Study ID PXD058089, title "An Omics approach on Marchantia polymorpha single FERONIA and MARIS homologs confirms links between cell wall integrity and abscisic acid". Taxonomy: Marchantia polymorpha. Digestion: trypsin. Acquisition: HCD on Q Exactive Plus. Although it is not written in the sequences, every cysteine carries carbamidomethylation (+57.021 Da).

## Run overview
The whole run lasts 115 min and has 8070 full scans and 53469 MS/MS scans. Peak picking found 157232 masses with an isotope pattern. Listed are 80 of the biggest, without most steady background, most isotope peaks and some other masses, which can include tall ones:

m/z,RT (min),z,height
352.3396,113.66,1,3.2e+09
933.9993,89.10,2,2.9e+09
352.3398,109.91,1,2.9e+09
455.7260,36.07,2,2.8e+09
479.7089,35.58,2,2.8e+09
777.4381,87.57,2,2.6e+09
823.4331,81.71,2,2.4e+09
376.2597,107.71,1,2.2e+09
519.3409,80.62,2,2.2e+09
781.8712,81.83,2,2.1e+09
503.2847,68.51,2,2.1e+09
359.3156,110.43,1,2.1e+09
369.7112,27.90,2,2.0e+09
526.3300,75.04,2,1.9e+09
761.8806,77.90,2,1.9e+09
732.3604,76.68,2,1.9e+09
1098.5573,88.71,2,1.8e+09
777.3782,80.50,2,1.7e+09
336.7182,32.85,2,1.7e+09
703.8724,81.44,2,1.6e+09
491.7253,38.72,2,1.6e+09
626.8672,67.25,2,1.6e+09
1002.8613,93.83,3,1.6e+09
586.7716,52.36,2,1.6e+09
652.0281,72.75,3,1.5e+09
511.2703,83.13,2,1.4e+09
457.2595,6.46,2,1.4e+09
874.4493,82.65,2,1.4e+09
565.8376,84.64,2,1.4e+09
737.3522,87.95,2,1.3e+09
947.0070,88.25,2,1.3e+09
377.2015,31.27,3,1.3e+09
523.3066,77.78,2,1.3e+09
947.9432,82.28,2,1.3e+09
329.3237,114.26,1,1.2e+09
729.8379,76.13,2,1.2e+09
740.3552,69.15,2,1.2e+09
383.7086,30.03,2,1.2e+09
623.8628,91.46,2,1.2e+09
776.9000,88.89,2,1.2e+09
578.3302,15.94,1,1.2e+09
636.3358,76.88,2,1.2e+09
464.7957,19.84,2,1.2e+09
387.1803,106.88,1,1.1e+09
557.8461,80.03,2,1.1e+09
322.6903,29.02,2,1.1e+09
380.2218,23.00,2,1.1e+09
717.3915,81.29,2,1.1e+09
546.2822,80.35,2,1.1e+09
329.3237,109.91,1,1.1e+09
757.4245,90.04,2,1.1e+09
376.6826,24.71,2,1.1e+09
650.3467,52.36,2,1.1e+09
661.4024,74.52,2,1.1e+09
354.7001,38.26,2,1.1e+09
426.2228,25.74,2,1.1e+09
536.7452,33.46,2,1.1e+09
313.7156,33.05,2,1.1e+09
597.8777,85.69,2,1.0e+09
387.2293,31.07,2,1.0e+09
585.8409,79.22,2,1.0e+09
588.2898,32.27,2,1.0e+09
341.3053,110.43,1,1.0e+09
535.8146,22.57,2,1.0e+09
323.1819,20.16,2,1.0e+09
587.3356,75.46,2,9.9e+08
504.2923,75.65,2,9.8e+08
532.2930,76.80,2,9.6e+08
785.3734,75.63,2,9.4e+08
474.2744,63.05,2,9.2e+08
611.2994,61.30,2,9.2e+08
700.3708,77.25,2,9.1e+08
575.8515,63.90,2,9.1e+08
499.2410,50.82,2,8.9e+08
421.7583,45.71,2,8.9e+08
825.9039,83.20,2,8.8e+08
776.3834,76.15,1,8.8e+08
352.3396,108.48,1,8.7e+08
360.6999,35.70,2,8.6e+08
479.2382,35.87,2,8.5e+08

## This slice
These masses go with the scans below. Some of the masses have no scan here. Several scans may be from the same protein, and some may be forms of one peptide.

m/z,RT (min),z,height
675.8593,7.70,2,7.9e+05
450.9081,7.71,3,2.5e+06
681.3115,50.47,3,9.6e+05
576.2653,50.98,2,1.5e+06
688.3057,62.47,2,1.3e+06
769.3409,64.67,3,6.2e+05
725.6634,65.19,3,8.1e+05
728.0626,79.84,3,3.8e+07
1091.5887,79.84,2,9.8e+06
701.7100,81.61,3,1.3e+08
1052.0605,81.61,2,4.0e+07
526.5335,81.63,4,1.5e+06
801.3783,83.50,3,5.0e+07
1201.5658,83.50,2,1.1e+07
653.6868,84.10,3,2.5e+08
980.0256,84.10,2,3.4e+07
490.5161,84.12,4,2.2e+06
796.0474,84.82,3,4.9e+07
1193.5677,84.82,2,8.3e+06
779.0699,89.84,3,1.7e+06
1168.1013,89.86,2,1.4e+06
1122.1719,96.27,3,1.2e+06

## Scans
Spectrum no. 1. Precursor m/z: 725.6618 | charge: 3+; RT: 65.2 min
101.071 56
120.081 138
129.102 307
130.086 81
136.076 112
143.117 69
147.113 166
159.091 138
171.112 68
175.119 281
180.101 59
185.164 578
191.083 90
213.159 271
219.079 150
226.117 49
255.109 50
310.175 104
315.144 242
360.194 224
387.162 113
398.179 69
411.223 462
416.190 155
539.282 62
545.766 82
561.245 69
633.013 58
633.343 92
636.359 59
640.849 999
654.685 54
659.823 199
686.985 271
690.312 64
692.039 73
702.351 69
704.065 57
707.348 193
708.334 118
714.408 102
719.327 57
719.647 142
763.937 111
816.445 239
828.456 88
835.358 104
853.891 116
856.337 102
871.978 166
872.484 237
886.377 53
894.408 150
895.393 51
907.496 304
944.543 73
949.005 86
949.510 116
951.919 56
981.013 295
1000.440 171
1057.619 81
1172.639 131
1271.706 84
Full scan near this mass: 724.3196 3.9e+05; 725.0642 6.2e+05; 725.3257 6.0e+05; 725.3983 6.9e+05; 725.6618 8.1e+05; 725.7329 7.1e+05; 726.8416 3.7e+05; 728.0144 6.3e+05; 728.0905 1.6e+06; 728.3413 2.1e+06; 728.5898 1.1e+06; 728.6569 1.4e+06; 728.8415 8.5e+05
Fragment matches: imm. Q (101.071), imm. W (159.091), y1 (175.119), b2-NH3 (255.109), b3 (387.162), y8²⁺ (545.766), y10²⁺ (659.823), y16³⁺ (686.985), y11-H2O²⁺ (708.334), prec-H2O³⁺ (719.327), prec-NH3³⁺ (719.647), b7 (856.337), b14²⁺ (886.377), y14²⁺ (894.408), y15²⁺ (951.919), b16²⁺ (1000.440)
Rank 1: DRDPEQDIDRESWELDR as its M+1 isotope
ID confidence: likely

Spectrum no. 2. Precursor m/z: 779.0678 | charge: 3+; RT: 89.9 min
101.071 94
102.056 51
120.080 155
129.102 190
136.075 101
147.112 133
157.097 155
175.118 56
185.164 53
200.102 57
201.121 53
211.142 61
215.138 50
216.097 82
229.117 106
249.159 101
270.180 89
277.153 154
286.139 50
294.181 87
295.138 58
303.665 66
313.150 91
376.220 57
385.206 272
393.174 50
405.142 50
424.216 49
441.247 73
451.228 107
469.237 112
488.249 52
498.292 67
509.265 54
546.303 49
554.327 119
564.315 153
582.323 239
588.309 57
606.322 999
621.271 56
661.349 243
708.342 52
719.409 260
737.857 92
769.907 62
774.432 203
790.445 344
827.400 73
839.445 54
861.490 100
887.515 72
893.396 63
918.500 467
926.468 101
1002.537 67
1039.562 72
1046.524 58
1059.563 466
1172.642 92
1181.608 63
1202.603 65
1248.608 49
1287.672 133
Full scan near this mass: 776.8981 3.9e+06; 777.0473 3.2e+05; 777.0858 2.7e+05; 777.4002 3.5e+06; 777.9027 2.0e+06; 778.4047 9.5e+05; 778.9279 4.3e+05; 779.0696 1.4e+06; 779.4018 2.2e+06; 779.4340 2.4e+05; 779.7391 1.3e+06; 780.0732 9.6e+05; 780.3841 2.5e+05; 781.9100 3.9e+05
Fragment matches: imm. Q (101.071), imm. F (120.080), y1-H2O (129.102), y1 (147.112), int GAA (200.102), int LD-CO (201.121), int PL (211.142), int TL (215.138), int SQ (216.097), int LD (229.117), y2-NH3 (277.153), y2 (294.181), int PSQ-H2O (295.138), y5²⁺ (303.665), int PSQ (313.150), int GSFT (393.174), b6-H2O (451.228), b6 (469.237), y4 (509.265), a7 (554.327), b7-H2O (564.315), b7 (582.323), y5-H2O (588.309), y5 (606.322), y6 (719.409), y7 (790.445), y8 (861.490), y9 (918.500), b13 (1202.603), y12 (1248.608)
Rank 1: GSGGPLLGSFTLDSQGAALPSQFK
ID confidence: near certain
Probably co-isolated: GVLDIGDIIGAEGTVK (2+), giving b2 (157.097), b3 (270.180), b4 (385.206), b5 (498.292), y7 (661.349), y8 (774.432), y9 (887.515), y10 (1002.537), y11 (1059.563), y12 (1172.642), y13 (1287.672)

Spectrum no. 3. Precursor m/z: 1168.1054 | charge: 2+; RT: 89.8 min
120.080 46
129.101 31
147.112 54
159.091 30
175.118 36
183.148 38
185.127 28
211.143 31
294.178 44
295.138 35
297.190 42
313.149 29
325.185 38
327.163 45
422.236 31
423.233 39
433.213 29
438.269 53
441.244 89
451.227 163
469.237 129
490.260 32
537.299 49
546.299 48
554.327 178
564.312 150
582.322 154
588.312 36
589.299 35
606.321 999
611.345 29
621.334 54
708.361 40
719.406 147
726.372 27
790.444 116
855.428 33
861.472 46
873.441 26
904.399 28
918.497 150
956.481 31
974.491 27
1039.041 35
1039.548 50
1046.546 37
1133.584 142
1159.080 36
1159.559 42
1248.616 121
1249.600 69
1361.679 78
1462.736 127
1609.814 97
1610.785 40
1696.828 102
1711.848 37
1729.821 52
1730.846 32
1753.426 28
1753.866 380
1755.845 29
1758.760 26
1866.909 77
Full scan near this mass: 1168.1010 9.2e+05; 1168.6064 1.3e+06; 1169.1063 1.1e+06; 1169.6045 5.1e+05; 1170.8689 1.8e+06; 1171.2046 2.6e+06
Same neutral mass as scan 2, at another charge and at about the same time. Recurring here: scan 2's y1, y2, y5, y6, y7, y8, y9 and y12.
Fragment matches: imm. F (120.080), y1-H2O (129.101), y1 (147.112), int PL-CO (183.148), int AL (185.127), int PL (211.143), y2 (294.178), int PSQ-H2O (295.138), int PSQ (313.149), int GGPL (325.185), y3 (422.236), a6 (441.244), b6-H2O (451.227), b6 (469.237), a7 (554.327), b7-H2O (564.312), b7 (582.322), y5-H2O (588.312), y5-NH3 (589.299), y5 (606.321), b8-H2O (621.334), b9-H2O (708.361), y6 (719.406), b9 (726.372), y7 (790.444), b10-H2O (855.428), y8 (861.472), b10 (873.441), y9 (918.497), b11-H2O (956.481), b11 (974.491), y20²⁺ (1039.041), y20²⁺+i (1039.548), y10 (1046.546), y11 (1133.584), prec-H2O²⁺ (1159.080), prec-NH3²⁺ (1159.559), y12 (1248.616), y13 (1361.679), y14 (1462.736), y15 (1609.814), y16 (1696.828), b19-H2O (1711.848), y17 (1753.866)
Rank 1: GSGGPLLGSFTLDSQGAALPSQFK
ID confidence: near certain

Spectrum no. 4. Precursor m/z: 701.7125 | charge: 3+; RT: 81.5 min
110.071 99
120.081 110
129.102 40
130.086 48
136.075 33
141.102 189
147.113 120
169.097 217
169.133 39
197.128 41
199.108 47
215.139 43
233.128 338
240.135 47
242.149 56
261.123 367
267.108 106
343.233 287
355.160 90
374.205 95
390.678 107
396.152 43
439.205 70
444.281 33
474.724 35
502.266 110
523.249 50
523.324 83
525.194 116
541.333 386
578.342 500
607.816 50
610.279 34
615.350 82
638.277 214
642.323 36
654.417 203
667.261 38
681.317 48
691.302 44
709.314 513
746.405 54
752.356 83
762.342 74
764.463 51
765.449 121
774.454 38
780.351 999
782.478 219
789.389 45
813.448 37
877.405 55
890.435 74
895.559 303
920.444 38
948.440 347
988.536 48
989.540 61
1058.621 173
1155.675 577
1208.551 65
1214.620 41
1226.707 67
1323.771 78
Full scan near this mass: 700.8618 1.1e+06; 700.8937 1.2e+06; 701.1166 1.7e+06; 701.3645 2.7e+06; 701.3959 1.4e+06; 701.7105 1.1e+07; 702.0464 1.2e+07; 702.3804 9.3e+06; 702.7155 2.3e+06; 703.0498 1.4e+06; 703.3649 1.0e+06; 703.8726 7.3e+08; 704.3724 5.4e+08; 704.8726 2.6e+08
Fragment matches: imm. H (110.071), y1-H2O (129.102), y1-NH3 (130.086), imm. Y (136.075), int AP-CO (141.102), y1 (147.113), int AP (169.097), int PV-CO (169.133), int PV (197.128), int PT (199.108), int PY-CO (233.128), int AAP (240.135), int IQ (242.149), int PY (261.123), b2 (267.108), y3 (343.233), b6²⁺ (355.160), int PYI (374.205), b7²⁺ (390.678), b3 (396.152), b8²⁺ (439.205), y4 (444.281), b9²⁺ (474.724), int PYIQ (502.266), b10²⁺ (523.249), y5-H2O (523.324), b4 (525.194), y5 (541.333), y10²⁺ (578.342), a5 (610.279), int PYIQL (615.350), b5 (638.277), y6 (654.417), a6 (681.317), b6-H2O (691.302), b6 (709.314), a7 (752.356), b7-H2O (762.342), y7-H2O (764.463), y7-NH3 (765.449), b7 (780.351), y7 (782.478), b8 (877.405), y8 (895.559), a9 (920.444), b9 (948.440), y9 (1058.621), y10 (1155.675), b11 (1208.551), y11 (1226.707), y12 (1323.771)
Rank 1: HEEELAAPAPYIQLPTPVK
ID confidence: near certain

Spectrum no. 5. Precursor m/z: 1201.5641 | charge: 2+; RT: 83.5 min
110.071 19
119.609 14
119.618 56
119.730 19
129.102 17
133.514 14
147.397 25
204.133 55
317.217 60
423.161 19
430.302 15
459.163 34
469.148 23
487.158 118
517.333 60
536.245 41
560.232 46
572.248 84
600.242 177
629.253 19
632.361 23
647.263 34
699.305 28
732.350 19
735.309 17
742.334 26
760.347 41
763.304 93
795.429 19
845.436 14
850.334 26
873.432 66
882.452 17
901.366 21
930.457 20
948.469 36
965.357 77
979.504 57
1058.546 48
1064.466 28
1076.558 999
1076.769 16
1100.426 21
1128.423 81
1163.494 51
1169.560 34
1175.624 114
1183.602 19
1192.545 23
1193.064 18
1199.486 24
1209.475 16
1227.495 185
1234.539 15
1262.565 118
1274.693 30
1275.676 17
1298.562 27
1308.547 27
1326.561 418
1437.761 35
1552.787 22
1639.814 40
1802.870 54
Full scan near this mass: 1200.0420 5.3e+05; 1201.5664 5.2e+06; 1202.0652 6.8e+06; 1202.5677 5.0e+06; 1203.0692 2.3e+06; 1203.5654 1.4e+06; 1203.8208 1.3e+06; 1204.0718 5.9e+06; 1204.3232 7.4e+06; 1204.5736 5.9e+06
Fragment matches: imm. H (110.071), y1-H2O (129.102), y2 (204.133), y3 (317.217), b4-CH4SO (423.161), y4 (430.302), a4 (459.163), b4-H2O (469.148), b4 (487.158), y5 (517.333), b5-CH4SO (536.245), int PPSYD (560.232), a5 (572.248), b5 (600.242), y6 (632.361), int PPSYDS (647.263), b6-CH4SO (699.305), a6 (735.309), b6 (763.304), y7 (795.429), b7 (850.334), y8 (882.452), b8-CH4SO (901.366), b8 (965.357), y9 (979.504), y10-H2O (1058.546), y10 (1076.558), a9 (1100.426), b9 (1128.423), b10-CH4SO (1163.494), prec-CH4SO²⁺ (1169.560), y11 (1175.624), prec-H2O²⁺ (1192.545), b10-H2O (1209.475), b10 (1227.495), b11-CH4SO (1262.565), y12 (1274.693), a11 (1298.562), b11-H2O (1308.547), b11 (1326.561), y13 (1437.761), y14 (1552.787), y15 (1639.814), y16 (1802.870)
Rank 1: M[Oxidation]DSHIYSDYVVPPSYDSLLGK
ID confidence: near certain

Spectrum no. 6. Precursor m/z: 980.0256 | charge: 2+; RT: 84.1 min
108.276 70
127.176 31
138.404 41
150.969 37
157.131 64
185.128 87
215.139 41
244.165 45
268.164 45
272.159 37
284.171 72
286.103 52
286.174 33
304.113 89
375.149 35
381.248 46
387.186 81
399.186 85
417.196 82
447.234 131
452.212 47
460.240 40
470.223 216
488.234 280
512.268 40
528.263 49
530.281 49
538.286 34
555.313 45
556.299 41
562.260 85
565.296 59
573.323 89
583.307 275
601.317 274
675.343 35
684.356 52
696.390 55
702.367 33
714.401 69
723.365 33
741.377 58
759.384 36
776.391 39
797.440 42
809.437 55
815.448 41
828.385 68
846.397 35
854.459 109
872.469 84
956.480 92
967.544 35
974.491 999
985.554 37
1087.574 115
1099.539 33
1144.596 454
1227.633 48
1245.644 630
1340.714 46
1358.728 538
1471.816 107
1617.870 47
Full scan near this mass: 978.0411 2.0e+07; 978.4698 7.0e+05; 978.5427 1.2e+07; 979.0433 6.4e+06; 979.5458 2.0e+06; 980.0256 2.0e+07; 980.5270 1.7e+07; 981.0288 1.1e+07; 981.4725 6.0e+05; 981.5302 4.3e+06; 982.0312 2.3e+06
Fragment matches: a2 (157.131), b2 (185.128), int TI (215.139), a3 (244.165), int GIP (268.164), b3 (272.159), y2 (284.171), int SDT-H2O (286.103), int SDT (304.113), b4 (387.186), int LSDT (417.196), y3 (447.234), a5 (460.240), b5-H2O (470.223), b5 (488.234), int PTTLD (528.263), y4 (562.260), a6 (573.323), b6-H2O (583.307), b6 (601.317), y5 (675.343), b7-H2O (696.390), b7 (714.401), y6 (776.391), b8-H2O (797.440), b8 (815.448), b9-H2O (854.459), b9 (872.469), y8-H2O (956.480), b10-H2O (967.544), y8 (974.491), b10 (985.554), y9 (1087.574), y10 (1144.596), y11-H2O (1227.633), y11 (1245.644), y12-H2O (1340.714), y12 (1358.728), y13 (1471.816)
Rank 1: ALSDTIITGIPTTLDYHK
ID confidence: near certain

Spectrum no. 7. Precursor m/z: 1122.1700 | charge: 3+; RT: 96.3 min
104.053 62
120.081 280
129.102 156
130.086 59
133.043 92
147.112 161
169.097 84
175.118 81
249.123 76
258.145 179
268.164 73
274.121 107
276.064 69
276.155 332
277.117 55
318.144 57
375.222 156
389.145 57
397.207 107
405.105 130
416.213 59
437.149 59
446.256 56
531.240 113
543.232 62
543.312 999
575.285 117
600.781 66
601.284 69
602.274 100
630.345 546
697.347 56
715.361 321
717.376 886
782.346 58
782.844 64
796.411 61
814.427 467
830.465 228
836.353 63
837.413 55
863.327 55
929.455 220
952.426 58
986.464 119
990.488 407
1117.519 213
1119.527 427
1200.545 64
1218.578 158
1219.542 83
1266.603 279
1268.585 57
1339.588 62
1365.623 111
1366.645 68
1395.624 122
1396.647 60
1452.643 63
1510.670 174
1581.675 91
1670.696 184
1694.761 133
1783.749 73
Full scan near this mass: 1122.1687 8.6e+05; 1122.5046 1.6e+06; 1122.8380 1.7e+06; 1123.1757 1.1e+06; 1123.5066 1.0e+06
Fragment matches: imm. M (104.053), imm. F (120.081), y1-H2O (129.102), y1-NH3 (130.086), imm. C(cam) (133.043), y1 (147.112), int PA (169.097), int TF (249.123), y2-H2O (258.145), int PAV (268.164), int LC (274.121), int CD (276.064), y2 (276.155), int EF (277.117), y3 (375.222), int LCD (389.145), int PAVE (397.207), int CDE (405.105), b4 (416.213), int FEC (437.149), y4 (446.256), b5 (531.240), y5 (543.312), b12-H2O²⁺ (600.781), b12-H2O²⁺+i (601.284), b6 (602.274), y6 (630.345), b7-H2O (697.347), b7 (715.361), y7 (717.376), b15-H2O²⁺ (782.346), b15-NH3²⁺ (782.844), b8-H2O (796.411), b8 (814.427), y8 (830.465), b9 (929.455), b10 (986.464), y9 (990.488), b11 (1117.519), y10 (1119.527), b12-H2O (1200.545), b12 (1218.578), y11 (1266.603), b13 (1365.623), y12 (1395.624), y13 (1510.670), y14 (1670.696)
Rank 1: KSEADALVDGMTFSELCDEFECISSPAVEK
ID confidence: near certain

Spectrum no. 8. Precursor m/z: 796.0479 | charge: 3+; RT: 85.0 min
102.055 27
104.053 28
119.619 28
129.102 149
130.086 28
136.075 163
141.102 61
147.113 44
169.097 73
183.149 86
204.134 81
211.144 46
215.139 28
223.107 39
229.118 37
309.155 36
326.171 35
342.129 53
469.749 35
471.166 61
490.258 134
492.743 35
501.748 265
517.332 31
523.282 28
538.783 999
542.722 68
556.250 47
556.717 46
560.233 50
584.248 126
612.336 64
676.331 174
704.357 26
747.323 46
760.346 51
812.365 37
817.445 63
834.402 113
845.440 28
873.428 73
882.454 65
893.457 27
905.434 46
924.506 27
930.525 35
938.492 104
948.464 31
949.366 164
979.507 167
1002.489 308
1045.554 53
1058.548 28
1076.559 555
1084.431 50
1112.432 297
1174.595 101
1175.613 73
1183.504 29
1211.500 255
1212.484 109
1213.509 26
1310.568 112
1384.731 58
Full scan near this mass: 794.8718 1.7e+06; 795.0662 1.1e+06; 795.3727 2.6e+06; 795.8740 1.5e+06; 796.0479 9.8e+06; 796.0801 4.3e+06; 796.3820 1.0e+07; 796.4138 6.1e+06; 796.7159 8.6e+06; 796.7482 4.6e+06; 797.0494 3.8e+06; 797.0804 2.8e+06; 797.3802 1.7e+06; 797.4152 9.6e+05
Against scan 5, the neutral mass is about 15.99 Da lighter. Shared peaks include scan 5's y2, y5, y8, y9 and y10. Moved by the same mass: that scan's b4 to 471.166, b5 to 584.248, b8 to 949.366, b9 to 1112.432, b10 to 1211.500.
Fragment matches: imm. M (104.053), y1-H2O (129.102), y1-NH3 (130.086), imm. Y (136.075), y1 (147.113), y2 (204.134), b4 (471.166), y9²⁺ (490.258), y5 (517.332), y10²⁺ (538.783), a5 (556.250), b9²⁺ (556.717), int PPSYD (560.233), b5 (584.248), y8 (882.454), b8 (949.366), y9 (979.507), y10-H2O (1058.548), y10 (1076.559), a9 (1084.431), b9 (1112.432), a10 (1183.504), b10 (1211.500), b11 (1310.568)
Rank 1: MDSHIYSDYVVPPSYDSLLGK
ID confidence: near certain

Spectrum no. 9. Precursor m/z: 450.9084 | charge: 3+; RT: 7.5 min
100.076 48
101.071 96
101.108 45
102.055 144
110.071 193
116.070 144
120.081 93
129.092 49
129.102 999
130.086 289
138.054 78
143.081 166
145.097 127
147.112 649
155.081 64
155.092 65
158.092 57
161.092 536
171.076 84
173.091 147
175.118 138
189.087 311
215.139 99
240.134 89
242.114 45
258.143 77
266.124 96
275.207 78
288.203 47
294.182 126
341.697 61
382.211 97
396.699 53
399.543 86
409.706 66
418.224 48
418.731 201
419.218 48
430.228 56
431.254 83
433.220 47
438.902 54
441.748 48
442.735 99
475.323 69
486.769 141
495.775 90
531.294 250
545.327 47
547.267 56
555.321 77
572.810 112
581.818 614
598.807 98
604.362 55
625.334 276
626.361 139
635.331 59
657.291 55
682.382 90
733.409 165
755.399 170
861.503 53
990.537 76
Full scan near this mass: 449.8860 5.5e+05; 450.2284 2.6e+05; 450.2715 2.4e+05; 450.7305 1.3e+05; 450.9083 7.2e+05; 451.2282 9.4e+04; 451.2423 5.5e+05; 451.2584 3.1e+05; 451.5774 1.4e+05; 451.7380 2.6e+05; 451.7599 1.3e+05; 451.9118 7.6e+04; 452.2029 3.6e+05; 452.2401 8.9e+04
Fragment matches: imm. K (101.108), imm. E (102.055), y1-H2O (129.102), y1-NH3 (130.086), int TA-CO (145.097), y1 (147.112), int TA-H2O (155.081), a2 (161.092), b2-H2O (171.076), int TA (173.091), b2 (189.087), int EK-H2O (240.134), int EK (258.143), y2 (275.207), int TAEK (430.228), y7²⁺ (431.254), y4 (475.323), y8-H2O²⁺ (486.769), y8²⁺ (495.775), y9²⁺ (531.294), y10-H2O²⁺ (572.810), y10²⁺ (581.818), y5 (604.362), y11²⁺ (625.334), y6 (733.409), y7 (861.503), y8 (990.537)
Rank 1: TSTAEKEESLKK
ID confidence: near certain

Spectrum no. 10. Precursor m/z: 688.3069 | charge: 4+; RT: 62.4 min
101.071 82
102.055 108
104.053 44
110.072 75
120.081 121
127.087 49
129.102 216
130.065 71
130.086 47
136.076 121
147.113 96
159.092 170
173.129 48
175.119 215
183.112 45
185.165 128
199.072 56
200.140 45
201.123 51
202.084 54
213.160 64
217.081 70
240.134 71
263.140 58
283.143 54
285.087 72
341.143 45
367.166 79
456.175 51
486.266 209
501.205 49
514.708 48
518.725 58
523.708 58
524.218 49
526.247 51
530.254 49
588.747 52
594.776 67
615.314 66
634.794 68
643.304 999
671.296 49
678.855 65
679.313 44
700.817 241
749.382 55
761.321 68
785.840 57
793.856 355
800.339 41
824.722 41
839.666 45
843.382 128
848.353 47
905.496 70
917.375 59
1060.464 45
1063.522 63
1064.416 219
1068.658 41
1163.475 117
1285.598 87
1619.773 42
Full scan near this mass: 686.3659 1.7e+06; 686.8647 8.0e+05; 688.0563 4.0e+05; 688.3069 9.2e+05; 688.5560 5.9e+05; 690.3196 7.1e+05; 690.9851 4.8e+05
Fragment matches: imm. E (102.055), imm. Y (136.076), imm. W (159.092), y1 (175.119), int SE-H2O (199.072), int SE (217.081), int PEN (341.143), int DPEN (456.175), y4 (486.266), b5 (501.205), b10-H2O²⁺ (523.708), y9²⁺ (530.254), y10²⁺ (594.776), y5 (615.314), y11-NH3²⁺ (634.794), y11²⁺ (643.304), int PENDSK (671.296), y12²⁺ (700.817), b7 (761.321), y13²⁺ (793.856), y14²⁺ (843.382), b8 (848.353), b9-H2O (917.375), y11 (1285.598)
Rank 1: GDDRGPYSSEVWDPENDSKEPVDR as its M+1 isotope
ID confidence: near certain

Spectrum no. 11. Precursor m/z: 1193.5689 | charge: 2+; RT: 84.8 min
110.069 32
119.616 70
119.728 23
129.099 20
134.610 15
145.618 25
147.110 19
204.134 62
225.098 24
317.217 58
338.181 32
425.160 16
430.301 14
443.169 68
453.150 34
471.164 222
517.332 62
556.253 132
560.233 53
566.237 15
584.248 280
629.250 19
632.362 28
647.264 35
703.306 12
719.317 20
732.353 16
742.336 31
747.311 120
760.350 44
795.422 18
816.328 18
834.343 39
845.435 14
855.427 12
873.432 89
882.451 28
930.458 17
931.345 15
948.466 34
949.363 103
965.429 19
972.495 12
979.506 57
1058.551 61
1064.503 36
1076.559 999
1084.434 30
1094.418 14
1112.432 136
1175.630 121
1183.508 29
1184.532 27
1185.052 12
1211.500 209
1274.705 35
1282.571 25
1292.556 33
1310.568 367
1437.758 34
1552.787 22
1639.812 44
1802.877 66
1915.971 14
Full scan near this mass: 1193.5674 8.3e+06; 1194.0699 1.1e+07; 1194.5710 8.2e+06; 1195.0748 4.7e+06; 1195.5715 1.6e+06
The same neutral mass as scan 8, in a different charge state and at about the same time. Shared peaks include that scan's b9, b10, b11, y2, y5, y8, y9 and y10.
Fragment matches: imm. H (110.069), y2 (204.134), int SH (225.098), y3 (317.217), int SHI (338.181), y4 (430.301), a4 (443.169), b4-H2O (453.150), b4 (471.164), y5 (517.332), a5 (556.253), int PPSYD (560.233), b5-H2O (566.237), b5 (584.248), y6 (632.362), int PPSYDS (647.264), a6 (719.317), b6 (747.311), y7 (795.422), b7-H2O (816.328), b7 (834.343), y8 (882.451), b8 (949.363), y9 (979.506), y10-H2O (1058.551), y10 (1076.559), a9 (1084.434), b9-H2O (1094.418), b9 (1112.432), y11 (1175.630), a10 (1183.508), prec-NH3²⁺ (1185.052), b10 (1211.500), y12 (1274.705), a11 (1282.571), b11-H2O (1292.556), b11 (1310.568), y13 (1437.758), y14 (1552.787), y15 (1639.812), y16 (1802.877), y17 (1915.971)
Rank 1: MDSHIYSDYVVPPSYDSLLGK
ID confidence: near certain

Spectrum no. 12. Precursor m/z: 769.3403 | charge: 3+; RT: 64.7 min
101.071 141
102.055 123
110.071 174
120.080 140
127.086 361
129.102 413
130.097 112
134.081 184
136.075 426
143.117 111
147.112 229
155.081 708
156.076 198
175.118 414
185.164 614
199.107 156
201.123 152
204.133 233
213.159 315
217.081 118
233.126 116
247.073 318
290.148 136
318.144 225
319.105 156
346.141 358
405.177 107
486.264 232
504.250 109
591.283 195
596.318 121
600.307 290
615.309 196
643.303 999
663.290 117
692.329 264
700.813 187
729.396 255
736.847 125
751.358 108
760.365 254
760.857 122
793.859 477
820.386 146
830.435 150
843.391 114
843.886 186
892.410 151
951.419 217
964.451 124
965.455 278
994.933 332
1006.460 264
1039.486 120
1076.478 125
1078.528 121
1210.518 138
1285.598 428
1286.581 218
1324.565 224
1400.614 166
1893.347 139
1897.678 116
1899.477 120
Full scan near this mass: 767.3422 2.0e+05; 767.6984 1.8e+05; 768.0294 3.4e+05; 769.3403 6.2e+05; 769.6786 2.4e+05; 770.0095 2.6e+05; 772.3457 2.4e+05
Fragment matches: imm. E (102.055), a2 (127.086), imm. Y (136.075), b2 (155.081), y1 (175.118), int SE (217.081), y2 (290.148), b3 (318.144), b4 (405.177), y4 (486.264), y5 (615.309), y11²⁺ (643.303), y12²⁺ (700.813), y13²⁺ (793.859), y7 (830.435), y14²⁺ (843.391), y14²⁺+i (843.886), y16²⁺ (951.419), y17²⁺ (994.933), y18²⁺ (1076.478), y11 (1285.598), y12 (1400.614)
Rank 1: GPYSSEVWDPENDSKEPVDR
ID confidence: very likely

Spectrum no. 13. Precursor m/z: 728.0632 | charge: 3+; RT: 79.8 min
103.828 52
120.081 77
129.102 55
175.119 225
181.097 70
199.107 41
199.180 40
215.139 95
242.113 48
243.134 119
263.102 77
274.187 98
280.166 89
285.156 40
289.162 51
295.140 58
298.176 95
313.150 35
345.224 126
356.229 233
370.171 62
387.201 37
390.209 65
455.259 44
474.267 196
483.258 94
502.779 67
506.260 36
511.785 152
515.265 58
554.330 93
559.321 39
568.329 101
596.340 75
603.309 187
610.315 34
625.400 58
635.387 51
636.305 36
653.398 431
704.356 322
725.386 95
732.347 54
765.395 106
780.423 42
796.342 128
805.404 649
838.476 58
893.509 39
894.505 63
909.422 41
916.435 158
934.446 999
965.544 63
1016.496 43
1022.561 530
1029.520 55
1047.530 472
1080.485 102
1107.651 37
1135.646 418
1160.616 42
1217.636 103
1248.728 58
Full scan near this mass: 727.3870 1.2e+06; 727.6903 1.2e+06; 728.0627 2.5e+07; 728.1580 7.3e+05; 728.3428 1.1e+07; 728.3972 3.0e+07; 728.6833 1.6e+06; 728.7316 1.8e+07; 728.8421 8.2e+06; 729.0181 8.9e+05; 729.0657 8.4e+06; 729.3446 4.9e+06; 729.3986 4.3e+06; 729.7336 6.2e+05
Fragment matches: b3-H2O²⁺ (120.081), y1 (175.119), int PT-H2O (181.097), int PT (199.107), int IE-CO (215.139), int PGS (242.113), int IE (243.134), y2 (274.187), int VPT-H2O (280.166), int VPT (298.176), int PGSA (313.150), y3 (345.224), b4 (356.229), int PGSAG (370.171), y4 (474.267), int PGSAGL (483.258), b12-H2O²⁺ (502.779), b12²⁺ (511.785), y9-H2O²⁺ (515.265), b6 (554.330), b13-H2O²⁺ (559.321), b13²⁺ (568.329), y5 (603.309), a7 (625.400), b7-H2O (635.387), b7 (653.398), y6 (704.356), y15²⁺ (765.395), y7 (805.404), b10 (894.505), y8-H2O (916.435), y8 (934.446), b11 (965.544), b12 (1022.561), y9-H2O (1029.520), y9 (1047.530), a13 (1107.651), b13 (1135.646), y10 (1160.616), y11 (1217.636), b14 (1248.728)
Rank 1: KAGVPTVPGSAGLIETTEEAVR
ID confidence: near certain
Probably co-isolated: FDIGNLCM[Oxidation]VTGGR (2+), giving b2 (263.102), y3 (289.162), y4 (390.209), y7 (796.342), y8 (909.422), y10 (1080.485)

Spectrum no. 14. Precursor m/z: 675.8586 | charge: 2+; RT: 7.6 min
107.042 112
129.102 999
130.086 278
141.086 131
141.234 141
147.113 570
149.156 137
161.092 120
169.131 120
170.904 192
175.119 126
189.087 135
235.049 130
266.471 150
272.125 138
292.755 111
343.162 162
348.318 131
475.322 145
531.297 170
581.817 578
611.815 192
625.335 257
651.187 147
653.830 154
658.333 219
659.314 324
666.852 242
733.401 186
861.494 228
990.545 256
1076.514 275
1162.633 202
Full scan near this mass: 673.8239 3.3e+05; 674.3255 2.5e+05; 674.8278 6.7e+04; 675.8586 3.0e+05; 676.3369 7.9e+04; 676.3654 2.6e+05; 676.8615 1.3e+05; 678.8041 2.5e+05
The same neutral mass as scan 9, in a different charge state and at about the same time. Shared peaks include scan 9's y1, y4, y6, y7, y8, y9²⁺, y10²⁺ and y11²⁺.
Fragment matches: y1-H2O (129.102), y1-NH3 (130.086), y1 (147.113), a2 (161.092), b2 (189.087), b3-H2O (272.125), b4-H2O (343.162), y4 (475.322), y9²⁺ (531.297), y10²⁺ (581.817), y11²⁺ (625.335), prec-H2O²⁺ (666.852), y6 (733.401), y7 (861.494), y8 (990.545), b10 (1076.514), y10 (1162.633)
Rank 1: TSTAEKEESLKK
ID confidence: near certain

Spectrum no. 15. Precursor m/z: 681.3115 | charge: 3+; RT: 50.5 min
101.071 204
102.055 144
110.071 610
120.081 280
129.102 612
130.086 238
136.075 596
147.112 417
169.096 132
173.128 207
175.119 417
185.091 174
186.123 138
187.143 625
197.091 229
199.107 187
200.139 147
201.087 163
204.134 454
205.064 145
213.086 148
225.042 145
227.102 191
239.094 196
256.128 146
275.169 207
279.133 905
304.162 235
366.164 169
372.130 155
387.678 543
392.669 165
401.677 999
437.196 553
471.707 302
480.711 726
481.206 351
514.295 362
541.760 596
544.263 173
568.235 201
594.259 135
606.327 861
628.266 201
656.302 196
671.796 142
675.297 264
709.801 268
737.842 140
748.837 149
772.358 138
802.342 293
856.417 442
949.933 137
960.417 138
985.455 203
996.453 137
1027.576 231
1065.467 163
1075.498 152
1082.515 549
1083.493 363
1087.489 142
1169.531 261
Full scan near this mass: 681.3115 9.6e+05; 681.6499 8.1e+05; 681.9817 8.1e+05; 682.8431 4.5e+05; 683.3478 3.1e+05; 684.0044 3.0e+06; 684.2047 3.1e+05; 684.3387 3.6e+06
Fragment matches: imm. E (102.055), imm. H (110.071), imm. F (120.081), y1-H2O (129.102), y1-NH3 (130.086), imm. Y (136.075), y1 (147.112), int SP (185.091), y2-H2O (186.123), b2-H2O (197.091), int PE-CO (199.107), int AE (201.087), y2 (204.134), int PE (227.102), int ASP (256.128), y3 (275.169), b7-H2O²⁺ (392.669), b7²⁺ (401.677), b8²⁺ (437.196), b9-H2O²⁺ (471.707), b9²⁺ (480.711), b4 (481.206), y10²⁺ (541.760), b5 (568.235), y6 (606.327), b12-H2O²⁺ (628.266), prec-H2O³⁺ (675.297), b13-H2O²⁺ (709.801), y14²⁺ (737.842), y15-H2O²⁺ (772.358), b7 (802.342), y8 (856.417), y18²⁺ (949.933), b9 (960.417), y9 (985.455), y10 (1082.515), y11 (1169.531)
Rank 1: [Acetyl]-TAEHSPHASPESYPSFAGK
ID confidence: near certain

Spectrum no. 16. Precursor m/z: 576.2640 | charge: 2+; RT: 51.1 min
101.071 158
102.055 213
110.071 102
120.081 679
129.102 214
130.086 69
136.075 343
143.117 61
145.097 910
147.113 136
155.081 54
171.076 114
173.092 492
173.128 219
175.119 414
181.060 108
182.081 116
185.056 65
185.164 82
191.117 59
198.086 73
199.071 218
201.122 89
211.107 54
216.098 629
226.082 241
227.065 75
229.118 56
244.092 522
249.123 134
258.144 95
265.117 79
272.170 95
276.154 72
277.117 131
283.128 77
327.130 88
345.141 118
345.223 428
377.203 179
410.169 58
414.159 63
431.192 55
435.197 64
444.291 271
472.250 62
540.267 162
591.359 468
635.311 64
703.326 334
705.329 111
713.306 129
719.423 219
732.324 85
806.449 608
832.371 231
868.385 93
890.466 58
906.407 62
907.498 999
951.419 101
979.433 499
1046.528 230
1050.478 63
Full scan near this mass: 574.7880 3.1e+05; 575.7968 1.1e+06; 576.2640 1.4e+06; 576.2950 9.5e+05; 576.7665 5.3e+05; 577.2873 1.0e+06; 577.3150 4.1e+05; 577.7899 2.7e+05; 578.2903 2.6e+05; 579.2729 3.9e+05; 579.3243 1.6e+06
Fragment matches: imm. E (102.055), imm. F (120.081), y1-H2O (129.102), y1-NH3 (130.086), imm. Y (136.075), a2 (145.097), y1 (147.113), b2-H2O (155.081), b2 (173.092), y2-H2O (258.144), y2 (276.154), y3 (377.203), b4-H2O (431.192), y4 (540.267), y5 (703.326), y6 (832.371), y7 (979.433), y8 (1050.478)
Rank 1: TAFEYYTEK
ID confidence: near certain
Probably co-isolated: NETSQFVGIR (2+), giving y1 (175.119), b2 (244.092), b3 (345.141), y3 (345.223), y4 (444.291), y5 (591.359), y6 (719.423), y7 (806.449), y8 (907.498)

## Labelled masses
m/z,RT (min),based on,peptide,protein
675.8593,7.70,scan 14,TSTAEKEESLKK,Diacylglycerol kinase (A0AAF6AV93)
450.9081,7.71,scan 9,TSTAEKEESLKK,Diacylglycerol kinase (A0AAF6AV93)
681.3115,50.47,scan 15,[Acetyl]-TAEHSPHASPESYPSFAGK,Diacylglycerol kinase (A0AAF6AV93)
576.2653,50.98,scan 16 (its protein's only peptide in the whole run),TAFEYYTEK,Pectate lyase (A0A176VJU7) (rests on one peptide)
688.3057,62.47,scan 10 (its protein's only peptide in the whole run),GDDRGPYSSEVWDPENDSKEPVDR as its M+1 isotope,J domain-containing protein (A0A176WSB9) (rests on one peptide)
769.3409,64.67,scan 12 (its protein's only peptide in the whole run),GPYSSEVWDPENDSKEPVDR,J domain-containing protein (A0A176WSB9) (rests on one peptide)
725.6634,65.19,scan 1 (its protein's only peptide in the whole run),DRDPEQDIDRESWELDR as its M+1 isotope (uncertain),"Uncharacterized protein (A0A176VDG9), if the peptide is right (rests on one peptide)"
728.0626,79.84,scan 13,KAGVPTVPGSAGLIETTEEAVR,Biotin carboxylase (A0A176W9Z8)
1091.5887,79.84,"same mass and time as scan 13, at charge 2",KAGVPTVPGSAGLIETTEEAVR,Biotin carboxylase (A0A176W9Z8)
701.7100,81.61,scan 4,HEEELAAPAPYIQLPTPVK,Biotin carboxylase (A0A176W9Z8)
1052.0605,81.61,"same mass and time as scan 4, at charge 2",HEEELAAPAPYIQLPTPVK,Biotin carboxylase (A0A176W9Z8)
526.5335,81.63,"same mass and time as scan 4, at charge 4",HEEELAAPAPYIQLPTPVK,Biotin carboxylase (A0A176W9Z8)
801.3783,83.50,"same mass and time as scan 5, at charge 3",M[Oxidation]DSHIYSDYVVPPSYDSLLGK,Biotin carboxylase (A0A176W9Z8)
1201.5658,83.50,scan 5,M[Oxidation]DSHIYSDYVVPPSYDSLLGK,Biotin carboxylase (A0A176W9Z8)
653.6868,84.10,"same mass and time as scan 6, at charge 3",ALSDTIITGIPTTLDYHK,Biotin carboxylase (A0A176W9Z8)
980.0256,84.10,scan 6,ALSDTIITGIPTTLDYHK,Biotin carboxylase (A0A176W9Z8)
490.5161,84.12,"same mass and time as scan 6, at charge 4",ALSDTIITGIPTTLDYHK,Biotin carboxylase (A0A176W9Z8)
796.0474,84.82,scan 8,MDSHIYSDYVVPPSYDSLLGK,Biotin carboxylase (A0A176W9Z8)
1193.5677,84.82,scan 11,MDSHIYSDYVVPPSYDSLLGK,Biotin carboxylase (A0A176W9Z8)
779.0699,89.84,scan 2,GSGGPLLGSFTLDSQGAALPSQFK,Diacylglycerol kinase (A0AAF6AV93)
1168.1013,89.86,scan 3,GSGGPLLGSFTLDSQGAALPSQFK,Diacylglycerol kinase (A0AAF6AV93)
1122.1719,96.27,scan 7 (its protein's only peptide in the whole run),KSEADALVDGMTFSELCDEFECISSPAVEK,Uncharacterized protein (A0A176VN75) (rests on one peptide)

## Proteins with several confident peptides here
- Scans 2, 3, 9, 14 and 15: 3 peptides of Diacylglycerol kinase (Mp_1g28540, A0AAF6AV93). These scans cover residues 2-44 and 217-228 of its 667 residues.
- Scans 4, 5, 6, 8, 11 and 13: 4 peptides of Biotin carboxylase (AXG93_669s1170, A0A176W9Z8). These scans cover residues 222-243, 466-486, 504-521 and 542-560 of its 567 residues.
- Scans 10 and 12: 2 peptides of J domain-containing protein (AXG93_1154s1900, A0A176WSB9). These scans cover residues 215-238 of its 278 residues.